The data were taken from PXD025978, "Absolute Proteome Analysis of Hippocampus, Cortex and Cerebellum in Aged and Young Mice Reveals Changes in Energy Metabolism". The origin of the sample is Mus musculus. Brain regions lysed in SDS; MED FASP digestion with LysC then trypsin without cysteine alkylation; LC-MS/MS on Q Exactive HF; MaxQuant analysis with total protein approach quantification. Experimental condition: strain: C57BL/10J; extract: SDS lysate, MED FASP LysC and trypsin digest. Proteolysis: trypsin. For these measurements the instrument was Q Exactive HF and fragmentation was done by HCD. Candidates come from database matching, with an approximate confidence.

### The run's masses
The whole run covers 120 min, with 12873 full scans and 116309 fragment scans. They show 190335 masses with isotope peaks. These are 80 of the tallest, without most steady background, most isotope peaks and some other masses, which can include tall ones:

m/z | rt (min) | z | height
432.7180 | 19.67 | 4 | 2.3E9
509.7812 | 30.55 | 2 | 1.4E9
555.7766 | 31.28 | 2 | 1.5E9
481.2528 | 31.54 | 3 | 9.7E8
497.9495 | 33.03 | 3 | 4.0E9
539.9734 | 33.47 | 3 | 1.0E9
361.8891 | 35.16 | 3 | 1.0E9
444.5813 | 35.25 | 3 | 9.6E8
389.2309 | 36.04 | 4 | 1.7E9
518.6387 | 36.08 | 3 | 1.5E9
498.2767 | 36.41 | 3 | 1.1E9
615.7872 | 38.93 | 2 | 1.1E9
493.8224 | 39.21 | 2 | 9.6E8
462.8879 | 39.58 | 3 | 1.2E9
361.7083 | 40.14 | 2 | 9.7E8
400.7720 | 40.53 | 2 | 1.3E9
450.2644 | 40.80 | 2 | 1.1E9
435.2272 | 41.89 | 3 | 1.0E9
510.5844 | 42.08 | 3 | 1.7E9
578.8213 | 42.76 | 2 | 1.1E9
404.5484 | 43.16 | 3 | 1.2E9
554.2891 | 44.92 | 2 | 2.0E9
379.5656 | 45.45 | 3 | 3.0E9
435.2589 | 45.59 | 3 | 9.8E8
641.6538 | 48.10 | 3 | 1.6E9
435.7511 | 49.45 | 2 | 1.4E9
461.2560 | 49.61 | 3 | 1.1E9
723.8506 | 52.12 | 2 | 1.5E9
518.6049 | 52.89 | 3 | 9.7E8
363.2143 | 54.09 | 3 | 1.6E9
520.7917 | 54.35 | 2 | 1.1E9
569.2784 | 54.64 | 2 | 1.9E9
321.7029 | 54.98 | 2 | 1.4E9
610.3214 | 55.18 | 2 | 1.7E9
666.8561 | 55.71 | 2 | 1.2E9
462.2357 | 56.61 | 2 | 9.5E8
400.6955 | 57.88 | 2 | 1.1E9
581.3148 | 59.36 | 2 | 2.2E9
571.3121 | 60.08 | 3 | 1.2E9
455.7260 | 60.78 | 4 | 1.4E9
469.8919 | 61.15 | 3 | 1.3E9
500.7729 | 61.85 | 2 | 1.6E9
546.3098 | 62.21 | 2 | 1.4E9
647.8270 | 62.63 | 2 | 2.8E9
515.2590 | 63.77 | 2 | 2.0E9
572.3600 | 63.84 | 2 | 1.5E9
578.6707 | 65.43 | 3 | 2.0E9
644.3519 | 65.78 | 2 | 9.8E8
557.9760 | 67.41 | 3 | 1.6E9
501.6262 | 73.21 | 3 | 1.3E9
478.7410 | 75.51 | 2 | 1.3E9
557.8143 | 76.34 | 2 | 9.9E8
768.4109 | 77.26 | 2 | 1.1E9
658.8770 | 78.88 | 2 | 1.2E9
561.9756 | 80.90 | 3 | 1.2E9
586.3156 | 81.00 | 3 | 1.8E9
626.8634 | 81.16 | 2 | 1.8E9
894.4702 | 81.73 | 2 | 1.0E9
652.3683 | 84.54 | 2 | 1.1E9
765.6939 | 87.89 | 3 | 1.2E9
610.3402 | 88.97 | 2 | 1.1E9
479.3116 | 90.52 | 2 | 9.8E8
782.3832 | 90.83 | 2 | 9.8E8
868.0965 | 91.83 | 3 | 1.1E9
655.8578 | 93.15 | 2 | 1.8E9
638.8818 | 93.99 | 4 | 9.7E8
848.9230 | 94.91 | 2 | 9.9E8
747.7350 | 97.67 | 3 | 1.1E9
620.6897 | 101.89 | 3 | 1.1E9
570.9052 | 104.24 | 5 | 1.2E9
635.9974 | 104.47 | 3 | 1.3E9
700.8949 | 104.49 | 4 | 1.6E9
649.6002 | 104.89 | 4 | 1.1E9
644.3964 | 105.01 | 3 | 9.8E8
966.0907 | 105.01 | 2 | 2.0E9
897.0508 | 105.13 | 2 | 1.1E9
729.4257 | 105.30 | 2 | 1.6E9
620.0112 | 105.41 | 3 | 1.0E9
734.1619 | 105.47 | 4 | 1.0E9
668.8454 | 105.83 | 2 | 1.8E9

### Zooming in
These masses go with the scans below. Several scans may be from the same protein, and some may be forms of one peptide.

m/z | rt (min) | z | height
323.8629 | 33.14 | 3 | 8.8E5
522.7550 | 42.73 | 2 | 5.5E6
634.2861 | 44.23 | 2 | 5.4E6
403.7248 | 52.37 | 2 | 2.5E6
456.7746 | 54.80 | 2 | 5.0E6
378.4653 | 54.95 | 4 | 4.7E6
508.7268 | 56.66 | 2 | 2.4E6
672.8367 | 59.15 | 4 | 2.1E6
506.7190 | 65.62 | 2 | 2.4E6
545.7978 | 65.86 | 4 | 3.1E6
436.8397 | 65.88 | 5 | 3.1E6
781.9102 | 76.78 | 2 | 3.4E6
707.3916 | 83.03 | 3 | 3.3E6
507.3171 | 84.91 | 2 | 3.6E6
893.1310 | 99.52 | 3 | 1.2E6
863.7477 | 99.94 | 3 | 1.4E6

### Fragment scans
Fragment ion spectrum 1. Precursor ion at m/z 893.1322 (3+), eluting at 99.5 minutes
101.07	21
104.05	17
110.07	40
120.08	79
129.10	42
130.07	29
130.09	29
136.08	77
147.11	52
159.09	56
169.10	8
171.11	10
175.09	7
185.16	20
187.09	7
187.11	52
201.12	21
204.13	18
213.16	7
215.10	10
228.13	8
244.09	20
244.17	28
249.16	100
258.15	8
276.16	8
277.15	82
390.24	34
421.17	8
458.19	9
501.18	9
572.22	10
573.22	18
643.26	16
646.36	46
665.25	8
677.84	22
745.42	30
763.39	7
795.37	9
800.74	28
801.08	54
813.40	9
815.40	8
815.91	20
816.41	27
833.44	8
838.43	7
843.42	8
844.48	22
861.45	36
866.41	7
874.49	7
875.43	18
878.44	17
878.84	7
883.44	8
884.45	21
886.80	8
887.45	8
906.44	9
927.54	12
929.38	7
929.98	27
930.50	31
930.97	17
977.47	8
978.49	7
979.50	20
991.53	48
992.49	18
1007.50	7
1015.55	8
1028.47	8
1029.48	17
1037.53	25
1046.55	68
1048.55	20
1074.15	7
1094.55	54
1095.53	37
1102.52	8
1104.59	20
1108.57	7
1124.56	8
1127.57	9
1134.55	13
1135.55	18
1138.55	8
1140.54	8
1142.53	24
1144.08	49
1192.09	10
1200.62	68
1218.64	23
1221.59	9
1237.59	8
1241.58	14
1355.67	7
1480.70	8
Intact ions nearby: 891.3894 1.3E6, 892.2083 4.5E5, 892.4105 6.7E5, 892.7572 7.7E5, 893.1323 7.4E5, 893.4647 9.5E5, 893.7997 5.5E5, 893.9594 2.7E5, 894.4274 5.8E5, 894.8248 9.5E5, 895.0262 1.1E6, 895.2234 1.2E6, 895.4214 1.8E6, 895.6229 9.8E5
Fragment ions:
ion	m/z
a2	249.16
b2	277.15
Imm-F	120.08
Imm-Y	136.08
y22^2+	1200.62
y10	1046.55
y22^3+ isotope	801.08
y20^2+	1094.55
y1	147.11
int. VD-CO	187.11
y21^2+	1144.08
y1-H2O	129.10
Imm-H	110.07
b10-H2O	1095.53
y16^2+	861.45
b3	390.24
y1-NH3	130.09
y22^3+	800.74
b14^2+ isotope	816.41
int. LS	201.12
b14^2+	815.91
y18^2+	979.50
int. LV-CO	185.16
Imm-M	104.05
int. VD	215.10
y2-H2O	258.15
y2	276.16
precursor-H2O^3+	886.80
y23^3+	838.43
int. LV	213.16
Candidates:
  YILVDDVHGTFRVDPMTGALSLEK as its M+1 isotope 90%
From: Protocadherin Fat 2 (Fat2, Q5F226)

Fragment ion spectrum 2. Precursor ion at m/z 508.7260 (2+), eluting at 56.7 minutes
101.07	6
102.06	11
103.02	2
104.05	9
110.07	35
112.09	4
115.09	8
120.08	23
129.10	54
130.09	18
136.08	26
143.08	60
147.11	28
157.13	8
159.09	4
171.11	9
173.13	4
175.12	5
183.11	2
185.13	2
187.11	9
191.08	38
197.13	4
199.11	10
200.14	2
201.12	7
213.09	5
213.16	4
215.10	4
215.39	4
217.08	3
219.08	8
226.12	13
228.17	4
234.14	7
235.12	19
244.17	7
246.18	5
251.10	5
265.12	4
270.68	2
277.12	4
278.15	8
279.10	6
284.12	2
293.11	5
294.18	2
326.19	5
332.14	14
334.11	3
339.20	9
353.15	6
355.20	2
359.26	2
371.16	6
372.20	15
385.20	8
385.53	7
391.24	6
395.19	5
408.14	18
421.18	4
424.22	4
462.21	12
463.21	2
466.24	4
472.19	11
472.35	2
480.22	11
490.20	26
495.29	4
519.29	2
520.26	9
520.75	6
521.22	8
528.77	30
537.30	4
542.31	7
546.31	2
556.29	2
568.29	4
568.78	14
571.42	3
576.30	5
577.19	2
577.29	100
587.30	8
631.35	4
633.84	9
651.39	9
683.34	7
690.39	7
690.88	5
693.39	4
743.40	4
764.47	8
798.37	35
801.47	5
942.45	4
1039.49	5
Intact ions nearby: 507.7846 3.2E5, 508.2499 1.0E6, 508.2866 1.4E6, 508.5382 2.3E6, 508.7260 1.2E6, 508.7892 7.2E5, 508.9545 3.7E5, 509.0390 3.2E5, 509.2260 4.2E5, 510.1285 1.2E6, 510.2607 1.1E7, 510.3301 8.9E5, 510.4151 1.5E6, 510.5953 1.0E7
Fragment ions:
ion	m/z
y1-H2O	129.10
a2	191.08
y6	798.37
y1	147.11
Imm-Y	136.08
y1-NH3	130.09
Imm-E	102.06
Imm-M	104.05
y2	278.15
b2	219.08
y5	683.34
y3	391.24
b3	334.11
Candidates:
  SMDYELMK 99%
From: Protocadherin Fat 2 (Fat2, Q5F226)
Looks chimeric with: VKPTPQLLPPTDRPMSPR/4 at m/z 508.29, with y1 175.12, b2 228.17, y5 587.30, b6 651.39, y6 743.40, b7 764.47

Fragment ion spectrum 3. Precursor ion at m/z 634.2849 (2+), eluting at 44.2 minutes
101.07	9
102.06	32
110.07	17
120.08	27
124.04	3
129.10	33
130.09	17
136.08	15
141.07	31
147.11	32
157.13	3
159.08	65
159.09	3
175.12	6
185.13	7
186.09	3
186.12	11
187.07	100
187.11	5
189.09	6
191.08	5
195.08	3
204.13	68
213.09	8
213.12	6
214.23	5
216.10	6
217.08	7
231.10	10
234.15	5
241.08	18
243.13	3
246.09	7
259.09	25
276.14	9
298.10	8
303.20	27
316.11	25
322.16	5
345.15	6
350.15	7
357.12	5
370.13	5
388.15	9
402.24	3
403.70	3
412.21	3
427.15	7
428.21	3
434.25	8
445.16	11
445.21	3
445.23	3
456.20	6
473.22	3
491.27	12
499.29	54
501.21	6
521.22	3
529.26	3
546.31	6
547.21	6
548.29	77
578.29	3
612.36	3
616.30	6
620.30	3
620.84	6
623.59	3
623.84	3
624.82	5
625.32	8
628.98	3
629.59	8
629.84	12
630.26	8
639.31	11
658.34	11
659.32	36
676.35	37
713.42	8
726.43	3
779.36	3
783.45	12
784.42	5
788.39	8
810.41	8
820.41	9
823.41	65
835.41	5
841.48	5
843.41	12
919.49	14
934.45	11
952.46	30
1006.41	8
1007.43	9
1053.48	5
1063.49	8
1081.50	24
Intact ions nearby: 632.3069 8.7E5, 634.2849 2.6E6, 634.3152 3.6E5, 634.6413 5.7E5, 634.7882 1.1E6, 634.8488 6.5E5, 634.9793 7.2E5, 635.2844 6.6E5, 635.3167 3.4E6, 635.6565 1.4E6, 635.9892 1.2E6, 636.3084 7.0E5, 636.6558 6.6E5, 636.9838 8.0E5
Fragment ions:
ion	m/z
b2	187.07
y6	548.29
y2	204.13
y8	823.41
a2	159.08
y7	676.35
y7-NH3	659.32
y1-H2O	129.10
y1	147.11
Imm-E	102.06
y9	952.46
y3	303.20
Imm-F	120.08
int. EE	259.09
b3	316.11
y10	1081.50
int. EE-H2O	241.08
y1-NH3	130.09
y5	491.27
b4	445.16
y9-H2O	934.45
y2-H2O	186.12
int. FQ	276.14
Imm-Q	101.07
b3-H2O	298.10
y10-H2O	1063.49
y4	434.25
b4-H2O	427.15
int. GGM	246.09
y2-NH3	187.11
int. QG	186.09
y8-NH3^2+	403.70
y8^2+	412.21
Candidates:
  GEEEFQGGMVGK 99%
From: Protocadherin Fat 2 (Fat2, Q5F226)

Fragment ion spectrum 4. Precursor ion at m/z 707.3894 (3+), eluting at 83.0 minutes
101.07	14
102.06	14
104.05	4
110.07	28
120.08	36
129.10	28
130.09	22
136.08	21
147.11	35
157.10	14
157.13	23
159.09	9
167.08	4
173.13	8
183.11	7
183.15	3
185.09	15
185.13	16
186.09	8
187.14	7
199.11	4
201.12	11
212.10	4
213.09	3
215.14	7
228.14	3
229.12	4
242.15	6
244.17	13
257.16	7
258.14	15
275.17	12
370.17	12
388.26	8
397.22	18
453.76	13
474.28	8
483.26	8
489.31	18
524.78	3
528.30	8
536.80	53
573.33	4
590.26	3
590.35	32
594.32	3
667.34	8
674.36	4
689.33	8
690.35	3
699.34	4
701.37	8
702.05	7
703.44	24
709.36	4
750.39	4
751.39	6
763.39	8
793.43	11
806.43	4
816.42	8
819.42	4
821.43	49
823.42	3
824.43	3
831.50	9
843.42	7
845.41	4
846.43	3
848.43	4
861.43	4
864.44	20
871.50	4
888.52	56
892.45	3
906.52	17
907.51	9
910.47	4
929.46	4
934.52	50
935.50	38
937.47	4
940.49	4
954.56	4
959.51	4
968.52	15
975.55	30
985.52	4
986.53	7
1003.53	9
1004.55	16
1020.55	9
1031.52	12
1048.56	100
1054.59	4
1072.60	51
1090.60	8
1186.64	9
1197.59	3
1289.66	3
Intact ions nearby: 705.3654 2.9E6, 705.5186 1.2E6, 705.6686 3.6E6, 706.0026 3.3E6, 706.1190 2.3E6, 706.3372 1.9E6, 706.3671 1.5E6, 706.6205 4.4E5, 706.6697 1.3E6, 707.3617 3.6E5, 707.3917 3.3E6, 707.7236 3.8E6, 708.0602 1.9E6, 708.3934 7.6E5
Fragment ions:
ion	m/z
b9	1048.56
y8	888.52
y10^2+	536.80
y10	1072.60
b8	934.52
b7	821.43
Imm-F	120.08
y1	147.11
y5	590.35
y9	975.55
y1-H2O	129.10
y6	703.44
a2	157.13
y1-NH3	130.09
y4	489.31
a8	906.52
b2	185.13
y2-NH3	258.14
y17^2+	968.52
int. PS	185.09
Imm-Q	101.07
Imm-E	102.06
int. PS-CO	157.10
y2	275.17
int. PSGQ	370.17
b9-NH3	1031.52
y7	831.50
y11	1186.64
y10-NH3^2+	528.30
int. GQ	186.09
y3	388.26
int. IT	215.14
y2-H2O	257.16
int. IT-CO	187.14
b3	242.15
int. NP	212.10
y8-NH3	871.50
int. PS-H2O	167.08
y10-H2O	1054.59
b13^2+	709.36
y17-H2O^2+	959.51
b6	674.36
y5-NH3	573.33
b12	1289.66
int. IN	228.14
b9^2+	524.78
Candidates:
  LAGERFFINPSGQITTLQK 99%
From: Protocadherin Fat 2 (Fat2, Q5F226)

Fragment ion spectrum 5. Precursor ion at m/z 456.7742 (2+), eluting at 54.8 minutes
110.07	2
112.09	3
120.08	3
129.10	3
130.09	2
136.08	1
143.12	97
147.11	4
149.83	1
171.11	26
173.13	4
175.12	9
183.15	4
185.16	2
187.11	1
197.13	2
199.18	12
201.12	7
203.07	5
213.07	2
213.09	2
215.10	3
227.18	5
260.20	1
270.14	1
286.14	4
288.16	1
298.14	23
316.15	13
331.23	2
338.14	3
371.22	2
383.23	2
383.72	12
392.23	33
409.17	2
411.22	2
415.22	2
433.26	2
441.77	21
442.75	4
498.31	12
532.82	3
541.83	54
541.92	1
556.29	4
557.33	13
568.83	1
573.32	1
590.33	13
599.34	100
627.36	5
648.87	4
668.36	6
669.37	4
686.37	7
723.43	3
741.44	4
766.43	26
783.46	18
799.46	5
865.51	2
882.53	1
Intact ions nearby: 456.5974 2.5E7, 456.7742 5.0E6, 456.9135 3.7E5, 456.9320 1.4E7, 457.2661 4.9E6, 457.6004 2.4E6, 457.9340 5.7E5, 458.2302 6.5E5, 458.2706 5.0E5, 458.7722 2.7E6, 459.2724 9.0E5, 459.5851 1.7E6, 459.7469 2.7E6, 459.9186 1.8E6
Fragment ions:
ion	m/z
b7	766.43
y5	557.33
a2	199.18
y6	686.37
y6-H2O	668.36
b2	227.18
y7	799.46
y1	147.11
y1-H2O	129.10
y1-NH3	130.09
y3	331.23
y2	260.20
Candidates:
  ILEPEALK 90%
From: Protocadherin Fat 2 (Fat2, Q5F226)

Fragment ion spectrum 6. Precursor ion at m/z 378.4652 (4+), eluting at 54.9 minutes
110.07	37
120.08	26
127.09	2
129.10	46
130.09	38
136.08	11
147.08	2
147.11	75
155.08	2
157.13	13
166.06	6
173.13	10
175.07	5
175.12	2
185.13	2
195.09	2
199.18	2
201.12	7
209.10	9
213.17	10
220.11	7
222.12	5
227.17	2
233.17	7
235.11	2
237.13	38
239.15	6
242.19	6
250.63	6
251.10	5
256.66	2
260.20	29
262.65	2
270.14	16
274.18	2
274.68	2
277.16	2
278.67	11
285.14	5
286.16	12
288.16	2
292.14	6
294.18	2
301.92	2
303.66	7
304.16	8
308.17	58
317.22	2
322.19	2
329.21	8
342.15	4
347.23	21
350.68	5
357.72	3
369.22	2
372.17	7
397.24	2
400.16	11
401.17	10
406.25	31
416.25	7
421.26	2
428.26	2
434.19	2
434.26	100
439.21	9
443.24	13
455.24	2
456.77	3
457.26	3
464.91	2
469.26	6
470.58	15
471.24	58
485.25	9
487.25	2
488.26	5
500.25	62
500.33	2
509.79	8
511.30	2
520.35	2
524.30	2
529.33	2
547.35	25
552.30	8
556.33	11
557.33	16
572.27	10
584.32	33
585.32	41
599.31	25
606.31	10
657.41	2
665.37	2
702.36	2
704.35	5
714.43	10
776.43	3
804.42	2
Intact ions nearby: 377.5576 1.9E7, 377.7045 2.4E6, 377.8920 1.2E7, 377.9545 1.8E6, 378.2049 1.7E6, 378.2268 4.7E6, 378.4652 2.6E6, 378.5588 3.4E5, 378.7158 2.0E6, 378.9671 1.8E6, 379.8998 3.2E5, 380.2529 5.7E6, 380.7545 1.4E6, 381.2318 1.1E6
Fragment ions:
ion	m/z
y1	147.11
b4	500.25
y1-H2O	129.10
y1-NH3	130.09
Imm-H	110.07
y7^2+	406.25
y2	260.20
b2-NH3^2+	120.08
b5	599.31
y6	714.43
int. PGHF	439.21
int. PGHFI	552.30
y5^2+	329.21
y2-H2O	242.19
b4^2+	250.63
b2-NH3	239.15
int. PGH	292.14
b6^2+	350.68
int. GHF	342.15
y6^2+	357.72
y8^2+ isotope	457.26
y8^2+	456.77
int. HFIL	511.30
y4	520.35
y5	657.41
int. GHFI	455.24
b9-H2O^2+	487.25
Candidates:
  VREDVTPGHFILK 99%
From: Protocadherin Fat 2 (Fat2, Q5F226)

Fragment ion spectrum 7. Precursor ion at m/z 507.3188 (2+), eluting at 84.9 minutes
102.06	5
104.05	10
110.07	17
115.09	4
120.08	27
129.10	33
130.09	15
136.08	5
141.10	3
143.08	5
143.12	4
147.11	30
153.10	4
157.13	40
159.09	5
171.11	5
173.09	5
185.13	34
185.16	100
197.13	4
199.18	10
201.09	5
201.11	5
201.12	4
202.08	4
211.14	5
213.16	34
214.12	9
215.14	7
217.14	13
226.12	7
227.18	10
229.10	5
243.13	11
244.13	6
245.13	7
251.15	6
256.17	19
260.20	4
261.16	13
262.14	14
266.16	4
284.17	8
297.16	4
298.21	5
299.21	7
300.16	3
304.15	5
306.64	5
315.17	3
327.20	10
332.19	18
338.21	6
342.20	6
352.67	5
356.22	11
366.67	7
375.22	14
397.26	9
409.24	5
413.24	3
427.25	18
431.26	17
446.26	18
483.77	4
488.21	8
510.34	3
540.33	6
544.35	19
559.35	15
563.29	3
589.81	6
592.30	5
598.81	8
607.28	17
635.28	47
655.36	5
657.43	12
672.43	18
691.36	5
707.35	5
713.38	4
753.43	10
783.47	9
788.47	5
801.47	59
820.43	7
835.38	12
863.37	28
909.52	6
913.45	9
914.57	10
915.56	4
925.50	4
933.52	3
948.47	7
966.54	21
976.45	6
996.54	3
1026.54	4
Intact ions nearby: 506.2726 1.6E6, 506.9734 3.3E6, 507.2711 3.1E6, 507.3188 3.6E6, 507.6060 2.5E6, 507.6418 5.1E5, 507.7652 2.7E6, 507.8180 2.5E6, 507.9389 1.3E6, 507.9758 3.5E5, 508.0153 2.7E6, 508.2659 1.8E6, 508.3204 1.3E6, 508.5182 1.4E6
Fragment ions:
ion	m/z
a2	185.16
y7	801.47
b2	213.16
y1-H2O	129.10
y1	147.11
y6	672.43
int. ELLA	427.25
y4	446.26
y1-NH3	130.09
y5	559.35
y3	375.22
y2	262.14
int. IEL	356.22
y7-H2O	783.47
y2-H2O	244.13
int. IEL-H2O	338.21
b3	342.20
int. LLA	298.21
Imm-E	102.06
int. LAID	413.24
int. AID	300.16
Candidates:
  VIELLAIDK 99%
From: Protocadherin Fat 2 (Fat2, Q5F226)
Looks chimeric with: DRESFPMILVANK/3 at m/z 507.27, with y2 261.16, y3 332.19, y4 431.26, b4 488.21, y5 544.35, b5 635.28, y6 657.43, y7 788.47, b7 863.37

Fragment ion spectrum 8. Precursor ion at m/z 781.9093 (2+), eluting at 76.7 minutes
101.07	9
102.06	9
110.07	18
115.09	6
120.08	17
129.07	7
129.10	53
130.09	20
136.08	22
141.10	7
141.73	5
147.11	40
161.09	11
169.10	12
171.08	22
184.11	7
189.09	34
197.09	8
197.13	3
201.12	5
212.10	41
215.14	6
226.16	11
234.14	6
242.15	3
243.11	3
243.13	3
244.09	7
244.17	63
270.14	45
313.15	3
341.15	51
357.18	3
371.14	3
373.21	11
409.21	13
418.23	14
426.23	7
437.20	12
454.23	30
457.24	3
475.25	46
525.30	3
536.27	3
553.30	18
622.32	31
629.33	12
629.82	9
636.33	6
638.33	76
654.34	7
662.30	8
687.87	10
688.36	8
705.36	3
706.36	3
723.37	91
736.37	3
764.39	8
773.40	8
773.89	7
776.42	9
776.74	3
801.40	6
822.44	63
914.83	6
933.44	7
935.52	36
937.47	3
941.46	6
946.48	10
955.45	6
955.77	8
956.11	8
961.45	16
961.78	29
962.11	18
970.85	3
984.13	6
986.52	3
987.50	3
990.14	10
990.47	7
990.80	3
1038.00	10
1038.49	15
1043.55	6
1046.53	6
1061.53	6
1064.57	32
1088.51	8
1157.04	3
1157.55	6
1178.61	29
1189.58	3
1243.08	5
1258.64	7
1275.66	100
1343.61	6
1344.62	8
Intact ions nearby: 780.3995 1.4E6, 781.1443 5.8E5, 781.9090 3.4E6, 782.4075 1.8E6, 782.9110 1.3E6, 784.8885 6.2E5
Fragment ions:
ion	m/z
y12	1275.66
y7	723.37
y12^2+	638.33
y8	822.44
y1-H2O	129.10
int. PNE	341.15
y5	475.25
b3-H2O	270.14
int. PN	212.10
y1	147.11
y9	935.52
b2	189.09
y10	1064.57
y6	622.32
int. PNEL	454.23
y11	1178.61
b2-H2O	171.08
y1-NH3	130.09
int. PNELV	553.30
Imm-F	120.08
y4	418.23
y12-H2O^2+	629.33
a2	161.09
y13^2+	687.87
y12-NH3^2+	629.82
Imm-E	102.06
precursor-NH3^2+	773.40
int. NE	244.09
int. PNELVT	654.34
int. PN-CO	184.11
y12-NH3	1258.64
y2	234.14
int. EL-CO	215.14
int. VT	201.12
int. NEL	357.18
int. VP	197.13
y7-H2O	705.36
y5-H2O	457.24
int. EL	243.13
Candidates:
  TSVPNELVTFGPSSK 99%
From: Protocadherin Fat 2 (Fat2, Q5F226)

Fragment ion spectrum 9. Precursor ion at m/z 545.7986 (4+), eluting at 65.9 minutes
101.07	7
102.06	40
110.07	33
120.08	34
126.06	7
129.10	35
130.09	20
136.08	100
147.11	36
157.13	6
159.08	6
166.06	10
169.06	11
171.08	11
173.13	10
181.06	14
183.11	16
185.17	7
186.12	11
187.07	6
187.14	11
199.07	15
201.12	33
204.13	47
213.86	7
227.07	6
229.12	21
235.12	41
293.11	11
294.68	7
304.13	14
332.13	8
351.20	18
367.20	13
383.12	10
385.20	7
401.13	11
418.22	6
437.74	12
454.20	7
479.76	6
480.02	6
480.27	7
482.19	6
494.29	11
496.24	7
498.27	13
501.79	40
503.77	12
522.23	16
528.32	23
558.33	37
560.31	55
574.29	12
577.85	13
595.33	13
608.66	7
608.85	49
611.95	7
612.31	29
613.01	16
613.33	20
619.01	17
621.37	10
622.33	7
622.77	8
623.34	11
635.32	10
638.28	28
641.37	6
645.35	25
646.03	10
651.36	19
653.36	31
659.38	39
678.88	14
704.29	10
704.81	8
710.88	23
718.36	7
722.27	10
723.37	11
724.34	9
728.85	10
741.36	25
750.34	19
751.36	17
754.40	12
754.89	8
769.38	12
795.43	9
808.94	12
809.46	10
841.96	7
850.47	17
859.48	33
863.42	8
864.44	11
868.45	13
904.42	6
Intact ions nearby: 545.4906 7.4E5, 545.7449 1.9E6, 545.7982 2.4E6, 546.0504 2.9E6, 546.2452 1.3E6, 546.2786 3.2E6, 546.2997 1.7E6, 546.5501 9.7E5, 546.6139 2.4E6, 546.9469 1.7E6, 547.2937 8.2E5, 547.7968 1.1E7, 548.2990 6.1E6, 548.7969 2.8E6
Fragment ions:
ion	m/z
y10^2+	608.85
y8^2+	501.79
Imm-E	102.06
y11^2+	659.38
y9^2+	558.33
y1	147.11
y1-H2O	129.10
y15^2+	859.48
Imm-H	110.07
a2	201.12
b2	229.12
y1-NH3	130.09
b7	750.34
y17^3+	651.36
y16^3+	619.01
y15-H2O^2+	850.47
int. PHTGE	522.23
int. PHTGEL	635.32
b8	863.42
y4^2+	294.68
Candidates:
  LDPHTGELTTLSVLDRERK 99%
From: Protocadherin Fat 2 (Fat2, Q5F226)

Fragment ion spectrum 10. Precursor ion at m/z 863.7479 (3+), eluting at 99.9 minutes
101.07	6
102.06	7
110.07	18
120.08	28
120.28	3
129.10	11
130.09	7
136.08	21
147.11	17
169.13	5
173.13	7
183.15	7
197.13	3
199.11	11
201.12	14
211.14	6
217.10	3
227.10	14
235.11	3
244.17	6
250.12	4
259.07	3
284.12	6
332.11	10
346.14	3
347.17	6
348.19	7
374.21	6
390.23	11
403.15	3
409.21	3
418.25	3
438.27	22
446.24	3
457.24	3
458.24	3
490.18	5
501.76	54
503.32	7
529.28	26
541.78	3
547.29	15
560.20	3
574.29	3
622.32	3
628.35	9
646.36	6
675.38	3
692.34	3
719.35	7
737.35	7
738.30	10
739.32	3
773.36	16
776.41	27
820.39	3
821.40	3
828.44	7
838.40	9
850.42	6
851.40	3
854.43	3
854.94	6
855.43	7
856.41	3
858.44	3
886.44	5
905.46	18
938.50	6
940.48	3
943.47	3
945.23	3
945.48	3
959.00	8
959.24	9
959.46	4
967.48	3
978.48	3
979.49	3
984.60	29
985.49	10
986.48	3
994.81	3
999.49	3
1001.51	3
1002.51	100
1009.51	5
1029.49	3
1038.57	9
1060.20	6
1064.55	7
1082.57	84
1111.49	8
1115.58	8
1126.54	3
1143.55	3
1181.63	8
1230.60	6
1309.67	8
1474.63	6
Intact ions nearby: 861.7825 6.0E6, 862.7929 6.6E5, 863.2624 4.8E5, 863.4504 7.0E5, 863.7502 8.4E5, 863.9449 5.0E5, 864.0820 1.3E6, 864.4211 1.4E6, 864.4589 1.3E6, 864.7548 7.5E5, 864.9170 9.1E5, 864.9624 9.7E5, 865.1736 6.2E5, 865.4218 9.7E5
Fragment ions:
ion	m/z
y10	1002.51
y10^2+	501.76
Imm-F	120.08
y8	776.41
Imm-Y	136.08
y9	905.46
y1	147.11
y1-H2O	129.10
y4	390.23
y10-NH3	985.49
int. SED	332.11
b7	838.40
y11	1115.58
Imm-E	102.06
b6	737.35
y1-NH3	130.09
y5	503.32
y12	1230.60
int. PLY	374.21
b13	1474.63
int. PEG	284.12
b3-H2O	346.14
b5	574.29
b2-H2O	217.10
b7-H2O	820.39
b2	235.11
int. PLYTF	622.32
b10	1143.55
int. ASED	403.15
Candidates:
  FSEPLYTFSASEDLPEGSEIGSVK 99%
From: Protocadherin Fat 2 (Fat2, Q5F226)

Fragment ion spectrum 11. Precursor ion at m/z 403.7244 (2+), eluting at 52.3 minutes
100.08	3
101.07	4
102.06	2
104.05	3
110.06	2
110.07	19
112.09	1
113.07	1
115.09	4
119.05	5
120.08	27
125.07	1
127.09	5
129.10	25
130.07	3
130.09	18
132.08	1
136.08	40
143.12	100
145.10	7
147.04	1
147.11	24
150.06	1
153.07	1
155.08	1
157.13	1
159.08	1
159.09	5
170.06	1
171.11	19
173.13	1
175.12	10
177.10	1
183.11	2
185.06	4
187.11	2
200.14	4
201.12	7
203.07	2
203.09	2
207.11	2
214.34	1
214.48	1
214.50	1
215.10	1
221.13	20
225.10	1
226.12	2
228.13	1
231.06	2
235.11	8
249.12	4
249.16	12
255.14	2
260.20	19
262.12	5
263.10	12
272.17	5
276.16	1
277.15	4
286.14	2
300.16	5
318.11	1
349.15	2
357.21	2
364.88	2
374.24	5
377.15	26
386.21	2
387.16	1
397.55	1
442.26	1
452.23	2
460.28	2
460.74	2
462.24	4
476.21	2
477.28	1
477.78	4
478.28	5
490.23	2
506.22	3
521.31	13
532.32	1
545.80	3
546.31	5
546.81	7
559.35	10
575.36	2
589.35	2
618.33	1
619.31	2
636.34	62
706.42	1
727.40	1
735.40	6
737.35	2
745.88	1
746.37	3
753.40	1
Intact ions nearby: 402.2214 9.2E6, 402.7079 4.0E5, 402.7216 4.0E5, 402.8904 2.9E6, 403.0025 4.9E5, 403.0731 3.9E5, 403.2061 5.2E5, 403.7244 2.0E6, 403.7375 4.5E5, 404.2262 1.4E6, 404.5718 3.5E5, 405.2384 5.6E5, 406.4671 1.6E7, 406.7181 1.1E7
Fragment ions:
ion	m/z
a2	143.12
y5	636.34
Imm-F	120.08
int. DFN	377.15
y1-H2O	129.10
y1	147.11
y2	260.20
b2	171.11
y1-NH3	130.09
y4	521.31
int. DF	263.10
int. DF-CO	235.11
y6	735.40
y3	374.24
int. FN	262.12
int. NI-CO	200.14
y5-NH3	619.31
y3-NH3	357.21
int. DFNI	490.23
b3	286.14
int. VD-CO	187.11
int. VDFN	476.21
int. NI	228.13
y5-H2O	618.33
int. VD	215.10
Candidates:
  AVDFNIK 99%
From: Protocadherin Fat 2 (Fat2, Q5F226)

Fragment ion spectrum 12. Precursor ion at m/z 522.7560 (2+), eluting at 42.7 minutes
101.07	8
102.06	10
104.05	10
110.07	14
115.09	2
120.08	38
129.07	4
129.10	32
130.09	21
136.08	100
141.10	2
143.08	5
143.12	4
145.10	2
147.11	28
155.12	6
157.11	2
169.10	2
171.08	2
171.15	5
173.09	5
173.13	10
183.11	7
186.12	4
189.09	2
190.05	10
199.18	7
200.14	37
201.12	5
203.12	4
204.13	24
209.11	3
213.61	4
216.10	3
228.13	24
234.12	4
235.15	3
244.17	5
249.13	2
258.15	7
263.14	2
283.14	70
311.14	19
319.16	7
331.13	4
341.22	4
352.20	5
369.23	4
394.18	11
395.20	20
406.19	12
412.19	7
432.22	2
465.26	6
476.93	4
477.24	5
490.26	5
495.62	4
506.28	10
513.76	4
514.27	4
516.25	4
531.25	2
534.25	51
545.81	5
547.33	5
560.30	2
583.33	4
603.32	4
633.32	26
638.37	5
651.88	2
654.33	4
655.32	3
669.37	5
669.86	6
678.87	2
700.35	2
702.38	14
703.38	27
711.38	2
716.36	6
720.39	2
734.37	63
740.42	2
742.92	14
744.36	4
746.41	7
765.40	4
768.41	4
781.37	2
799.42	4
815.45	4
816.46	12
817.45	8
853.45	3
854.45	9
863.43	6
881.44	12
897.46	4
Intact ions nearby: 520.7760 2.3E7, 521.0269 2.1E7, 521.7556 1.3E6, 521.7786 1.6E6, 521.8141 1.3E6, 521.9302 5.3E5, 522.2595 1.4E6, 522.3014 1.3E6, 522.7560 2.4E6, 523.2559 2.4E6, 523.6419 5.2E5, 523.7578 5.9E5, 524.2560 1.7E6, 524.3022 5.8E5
Fragment ions:
ion	m/z
Imm-Y	136.08
a2	283.14
y8	734.37
y6	534.25
Imm-F	120.08
y1-H2O	129.10
y1	147.11
y7	633.32
y2	204.13
int. VGA	228.13
y1-NH3	130.09
b2	311.14
y9	881.44
y4	406.19
b3-H2O	394.18
int. TV-CO	173.13
int. GA-CO	101.07
y3	319.16
int. TV-H2O	183.11
int. TVG	258.15
b3	412.19
y8-H2O	716.36
y9-H2O	863.43
int. TV	201.12
int. GASD	331.13
int. GA	129.07
y2-H2O	186.12
int. GAS	216.10
y9-H2O^2+	432.22
int. FT	249.13
Candidates:
  YFTVGASDGK 99%
From: Protocadherin Fat 2 (Fat2, Q5F226)

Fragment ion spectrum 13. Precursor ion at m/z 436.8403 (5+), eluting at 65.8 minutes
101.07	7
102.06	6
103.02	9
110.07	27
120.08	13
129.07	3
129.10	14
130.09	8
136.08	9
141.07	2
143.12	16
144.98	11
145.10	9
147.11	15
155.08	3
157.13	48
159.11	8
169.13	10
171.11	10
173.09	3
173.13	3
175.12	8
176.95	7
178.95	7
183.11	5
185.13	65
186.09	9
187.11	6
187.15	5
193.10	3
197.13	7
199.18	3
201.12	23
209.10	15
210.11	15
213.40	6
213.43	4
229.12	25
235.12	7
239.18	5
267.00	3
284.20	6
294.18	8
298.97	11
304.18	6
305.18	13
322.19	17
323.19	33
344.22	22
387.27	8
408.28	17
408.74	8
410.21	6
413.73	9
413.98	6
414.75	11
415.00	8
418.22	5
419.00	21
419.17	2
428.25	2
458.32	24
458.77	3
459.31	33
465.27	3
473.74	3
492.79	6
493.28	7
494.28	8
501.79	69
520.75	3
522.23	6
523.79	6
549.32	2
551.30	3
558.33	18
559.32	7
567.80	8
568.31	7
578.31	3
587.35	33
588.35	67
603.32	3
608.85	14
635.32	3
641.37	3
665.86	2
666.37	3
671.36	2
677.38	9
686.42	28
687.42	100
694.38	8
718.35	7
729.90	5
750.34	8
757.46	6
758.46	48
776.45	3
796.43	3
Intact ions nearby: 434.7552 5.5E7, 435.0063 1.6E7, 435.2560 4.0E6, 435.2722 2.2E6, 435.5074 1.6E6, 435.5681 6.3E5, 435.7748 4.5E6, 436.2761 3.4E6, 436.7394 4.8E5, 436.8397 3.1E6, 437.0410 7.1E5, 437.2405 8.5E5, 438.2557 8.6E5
Same neutral mass as scan 9, at another charge and at about the same time. Recurring here: that scan's b2, b7, y1, y8^2+, y9^2+ and y10^2+.
Fragment ions:
ion	m/z
y8^2+	501.79
y4	588.35
Imm-H	110.07
b2	229.12
a2	201.12
y9^2+	558.33
y1	147.11
y10^2+	608.85
y1-H2O	129.10
y6^2+	408.74
y1-NH3	130.09
b7	750.34
y8-NH3^2+	493.28
Imm-E	102.06
int. PHTGE	522.23
y8-H2O^2+	492.79
b9-H2O^2+	473.74
y9-H2O^2+	549.32
Candidates:
  LDPHTGELTTLSVLDRERK 90%
From: Protocadherin Fat 2 (Fat2, Q5F226)

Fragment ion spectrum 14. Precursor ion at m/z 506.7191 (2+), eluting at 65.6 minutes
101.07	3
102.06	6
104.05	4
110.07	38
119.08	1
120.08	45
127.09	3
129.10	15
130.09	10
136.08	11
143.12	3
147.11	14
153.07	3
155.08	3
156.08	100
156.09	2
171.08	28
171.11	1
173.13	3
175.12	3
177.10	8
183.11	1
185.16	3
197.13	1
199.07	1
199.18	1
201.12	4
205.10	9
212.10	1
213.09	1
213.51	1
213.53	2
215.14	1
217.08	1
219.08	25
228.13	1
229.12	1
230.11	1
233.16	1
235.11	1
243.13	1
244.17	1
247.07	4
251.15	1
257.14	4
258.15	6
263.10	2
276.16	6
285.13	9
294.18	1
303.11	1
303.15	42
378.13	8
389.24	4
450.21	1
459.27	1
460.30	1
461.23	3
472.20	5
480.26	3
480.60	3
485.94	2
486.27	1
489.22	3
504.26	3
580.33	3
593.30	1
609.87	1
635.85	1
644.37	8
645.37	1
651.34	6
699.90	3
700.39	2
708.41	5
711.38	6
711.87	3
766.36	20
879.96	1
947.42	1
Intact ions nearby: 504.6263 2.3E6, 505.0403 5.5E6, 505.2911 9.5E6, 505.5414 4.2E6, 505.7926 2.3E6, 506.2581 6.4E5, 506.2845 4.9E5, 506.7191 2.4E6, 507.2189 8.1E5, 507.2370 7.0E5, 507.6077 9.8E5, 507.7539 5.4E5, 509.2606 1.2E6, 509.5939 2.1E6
Fragment ions:
ion	m/z
Imm-F	120.08
a2	219.08
y6	766.36
y1-H2O	129.10
y1	147.11
y1-NH3	130.09
int. DFD	378.13
y5	651.34
Imm-E	102.06
y2-H2O	258.15
y2	276.16
b2	247.07
Imm-M	104.05
y3	389.24
y4	504.26
Candidates:
  DMDFDIEK 99%
From: Protocadherin Fat 2 (Fat2, Q5F226)

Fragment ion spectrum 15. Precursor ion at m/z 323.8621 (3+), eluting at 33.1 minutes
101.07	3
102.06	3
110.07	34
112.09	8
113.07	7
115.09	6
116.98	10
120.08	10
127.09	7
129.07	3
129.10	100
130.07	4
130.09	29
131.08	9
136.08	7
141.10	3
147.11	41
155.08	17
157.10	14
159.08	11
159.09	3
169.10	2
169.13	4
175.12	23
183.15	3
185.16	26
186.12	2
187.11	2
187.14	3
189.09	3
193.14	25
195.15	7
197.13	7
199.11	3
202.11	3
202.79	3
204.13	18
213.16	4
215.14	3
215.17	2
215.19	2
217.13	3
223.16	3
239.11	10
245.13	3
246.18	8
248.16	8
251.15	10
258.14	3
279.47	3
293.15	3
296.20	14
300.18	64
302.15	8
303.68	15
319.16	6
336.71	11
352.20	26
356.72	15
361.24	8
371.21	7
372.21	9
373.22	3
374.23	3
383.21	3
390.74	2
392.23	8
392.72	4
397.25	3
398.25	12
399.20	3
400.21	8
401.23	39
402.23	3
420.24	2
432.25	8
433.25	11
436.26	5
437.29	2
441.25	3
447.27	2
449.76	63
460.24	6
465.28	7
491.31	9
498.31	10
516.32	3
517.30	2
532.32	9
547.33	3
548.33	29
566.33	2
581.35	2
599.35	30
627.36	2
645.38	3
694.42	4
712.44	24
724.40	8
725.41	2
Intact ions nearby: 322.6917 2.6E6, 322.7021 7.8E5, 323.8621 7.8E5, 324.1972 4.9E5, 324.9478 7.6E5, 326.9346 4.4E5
Fragment ions:
ion	m/z
y1-H2O	129.10
y5^2+	300.18
y1	147.11
Imm-H	110.07
y5	599.35
y1-NH3	130.09
int. LTH	352.20
y6	712.44
y6^2+	356.72
b2	159.08
y4	498.31
a2	131.08
y3	361.24
y2	248.16
int. LTHI	465.28
y6-H2O	694.42
b3	258.14
y7-H2O^2+	397.25
Candidates:
  TGVLTHITK 99%
From: Protocadherin Fat 2 (Fat2, Q5F226)

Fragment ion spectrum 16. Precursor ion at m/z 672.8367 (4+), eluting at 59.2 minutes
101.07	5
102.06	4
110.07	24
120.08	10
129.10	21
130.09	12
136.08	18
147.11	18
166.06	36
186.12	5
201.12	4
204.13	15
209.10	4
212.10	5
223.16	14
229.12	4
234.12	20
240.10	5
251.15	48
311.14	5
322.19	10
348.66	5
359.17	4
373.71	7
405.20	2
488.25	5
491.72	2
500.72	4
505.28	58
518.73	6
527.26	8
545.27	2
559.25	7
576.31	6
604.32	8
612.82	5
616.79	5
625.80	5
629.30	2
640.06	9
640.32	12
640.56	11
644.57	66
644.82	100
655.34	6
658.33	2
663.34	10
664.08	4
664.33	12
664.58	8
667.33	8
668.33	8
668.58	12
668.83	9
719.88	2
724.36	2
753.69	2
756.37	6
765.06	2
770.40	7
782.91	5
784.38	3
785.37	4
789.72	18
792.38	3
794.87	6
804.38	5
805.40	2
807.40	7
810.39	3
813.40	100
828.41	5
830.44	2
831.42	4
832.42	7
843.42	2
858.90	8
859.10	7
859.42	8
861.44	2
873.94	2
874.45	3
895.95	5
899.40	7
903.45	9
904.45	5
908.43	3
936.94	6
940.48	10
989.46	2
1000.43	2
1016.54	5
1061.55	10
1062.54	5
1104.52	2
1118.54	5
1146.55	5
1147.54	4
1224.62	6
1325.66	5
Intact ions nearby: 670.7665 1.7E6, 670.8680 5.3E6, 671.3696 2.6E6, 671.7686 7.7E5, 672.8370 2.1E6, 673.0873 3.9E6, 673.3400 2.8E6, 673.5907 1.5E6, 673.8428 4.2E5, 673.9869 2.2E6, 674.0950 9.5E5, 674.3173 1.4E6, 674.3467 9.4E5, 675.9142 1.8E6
Fragment ions:
ion	m/z
y23^4+ isotope	644.82
y22^3+	813.40
y23^4+	644.57
b2	251.15
Imm-H	110.07
y1-H2O	129.10
y21^3+	789.72
Imm-Y	136.08
y1	147.11
y2	204.13
a2	223.16
y1-NH3	130.09
precursor-NH3^4+	668.58
y17^2+	940.48
y10	1061.55
y12^2+	663.34
b3	322.19
precursor-NH3^4+ isotope	668.83
precursor-H2O^4+	668.33
y7^2+	373.71
y23^3+	859.10
y14^2+	770.40
y11	1224.62
y2-H2O	186.12
b11-H2O^2+	616.79
b11^2+	625.80
y11^2+	612.82
y12	1325.66
Imm-Q	101.07
Imm-E	102.06
y8	861.44
b7^2+	405.20
y13^2+	719.88
Candidates:
  IHATDRDPQDTLTYSLDREGSLGK 99%
From: Protocadherin Fat 2 (Fat2, Q5F226)

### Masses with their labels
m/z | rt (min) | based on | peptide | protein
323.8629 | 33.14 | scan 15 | TGVLTHITK | Fat2
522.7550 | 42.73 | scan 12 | YFTVGASDGK | Fat2
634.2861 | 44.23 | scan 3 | GEEEFQGGMVGK | Fat2
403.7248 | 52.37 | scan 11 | AVDFNIK | Fat2
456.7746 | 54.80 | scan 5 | ILEPEALK | Fat2
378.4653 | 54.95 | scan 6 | VREDVTPGHFILK | Fat2
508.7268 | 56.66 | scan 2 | SMDYELMK | Fat2
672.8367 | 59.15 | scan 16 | IHATDRDPQDTLTYSLDREGSLGK | Fat2
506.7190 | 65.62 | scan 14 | DMDFDIEK | Fat2
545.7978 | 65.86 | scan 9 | LDPHTGELTTLSVLDRERK | Fat2
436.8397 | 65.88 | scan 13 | LDPHTGELTTLSVLDRERK | Fat2
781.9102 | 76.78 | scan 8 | TSVPNELVTFGPSSK | Fat2
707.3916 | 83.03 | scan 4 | LAGERFFINPSGQITTLQK | Fat2
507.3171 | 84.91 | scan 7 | VIELLAIDK | Fat2
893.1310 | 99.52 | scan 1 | YILVDDVHGTFRVDPMTGALSLEK as its M+1 isotope | Fat2
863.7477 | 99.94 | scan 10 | FSEPLYTFSASEDLPEGSEIGSVK | Fat2

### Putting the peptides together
- Scans 1, 2, 3, 4, 5, 6, 7, 8, 9, 10, 11, 12, 13, 14, 15 and 16: 15 peptides of Protocadherin Fat 2 (Fat2, Q5F226). These scans cover residues 519-526, 673-681, 962-985, 1390-1397, 1804-1811, 2500-2508, 2524-2542, 2657-2663, 2692-2715, 3022-3034, 3062-3080, 3543-3588 and 4124-4138 of its 4351 residues.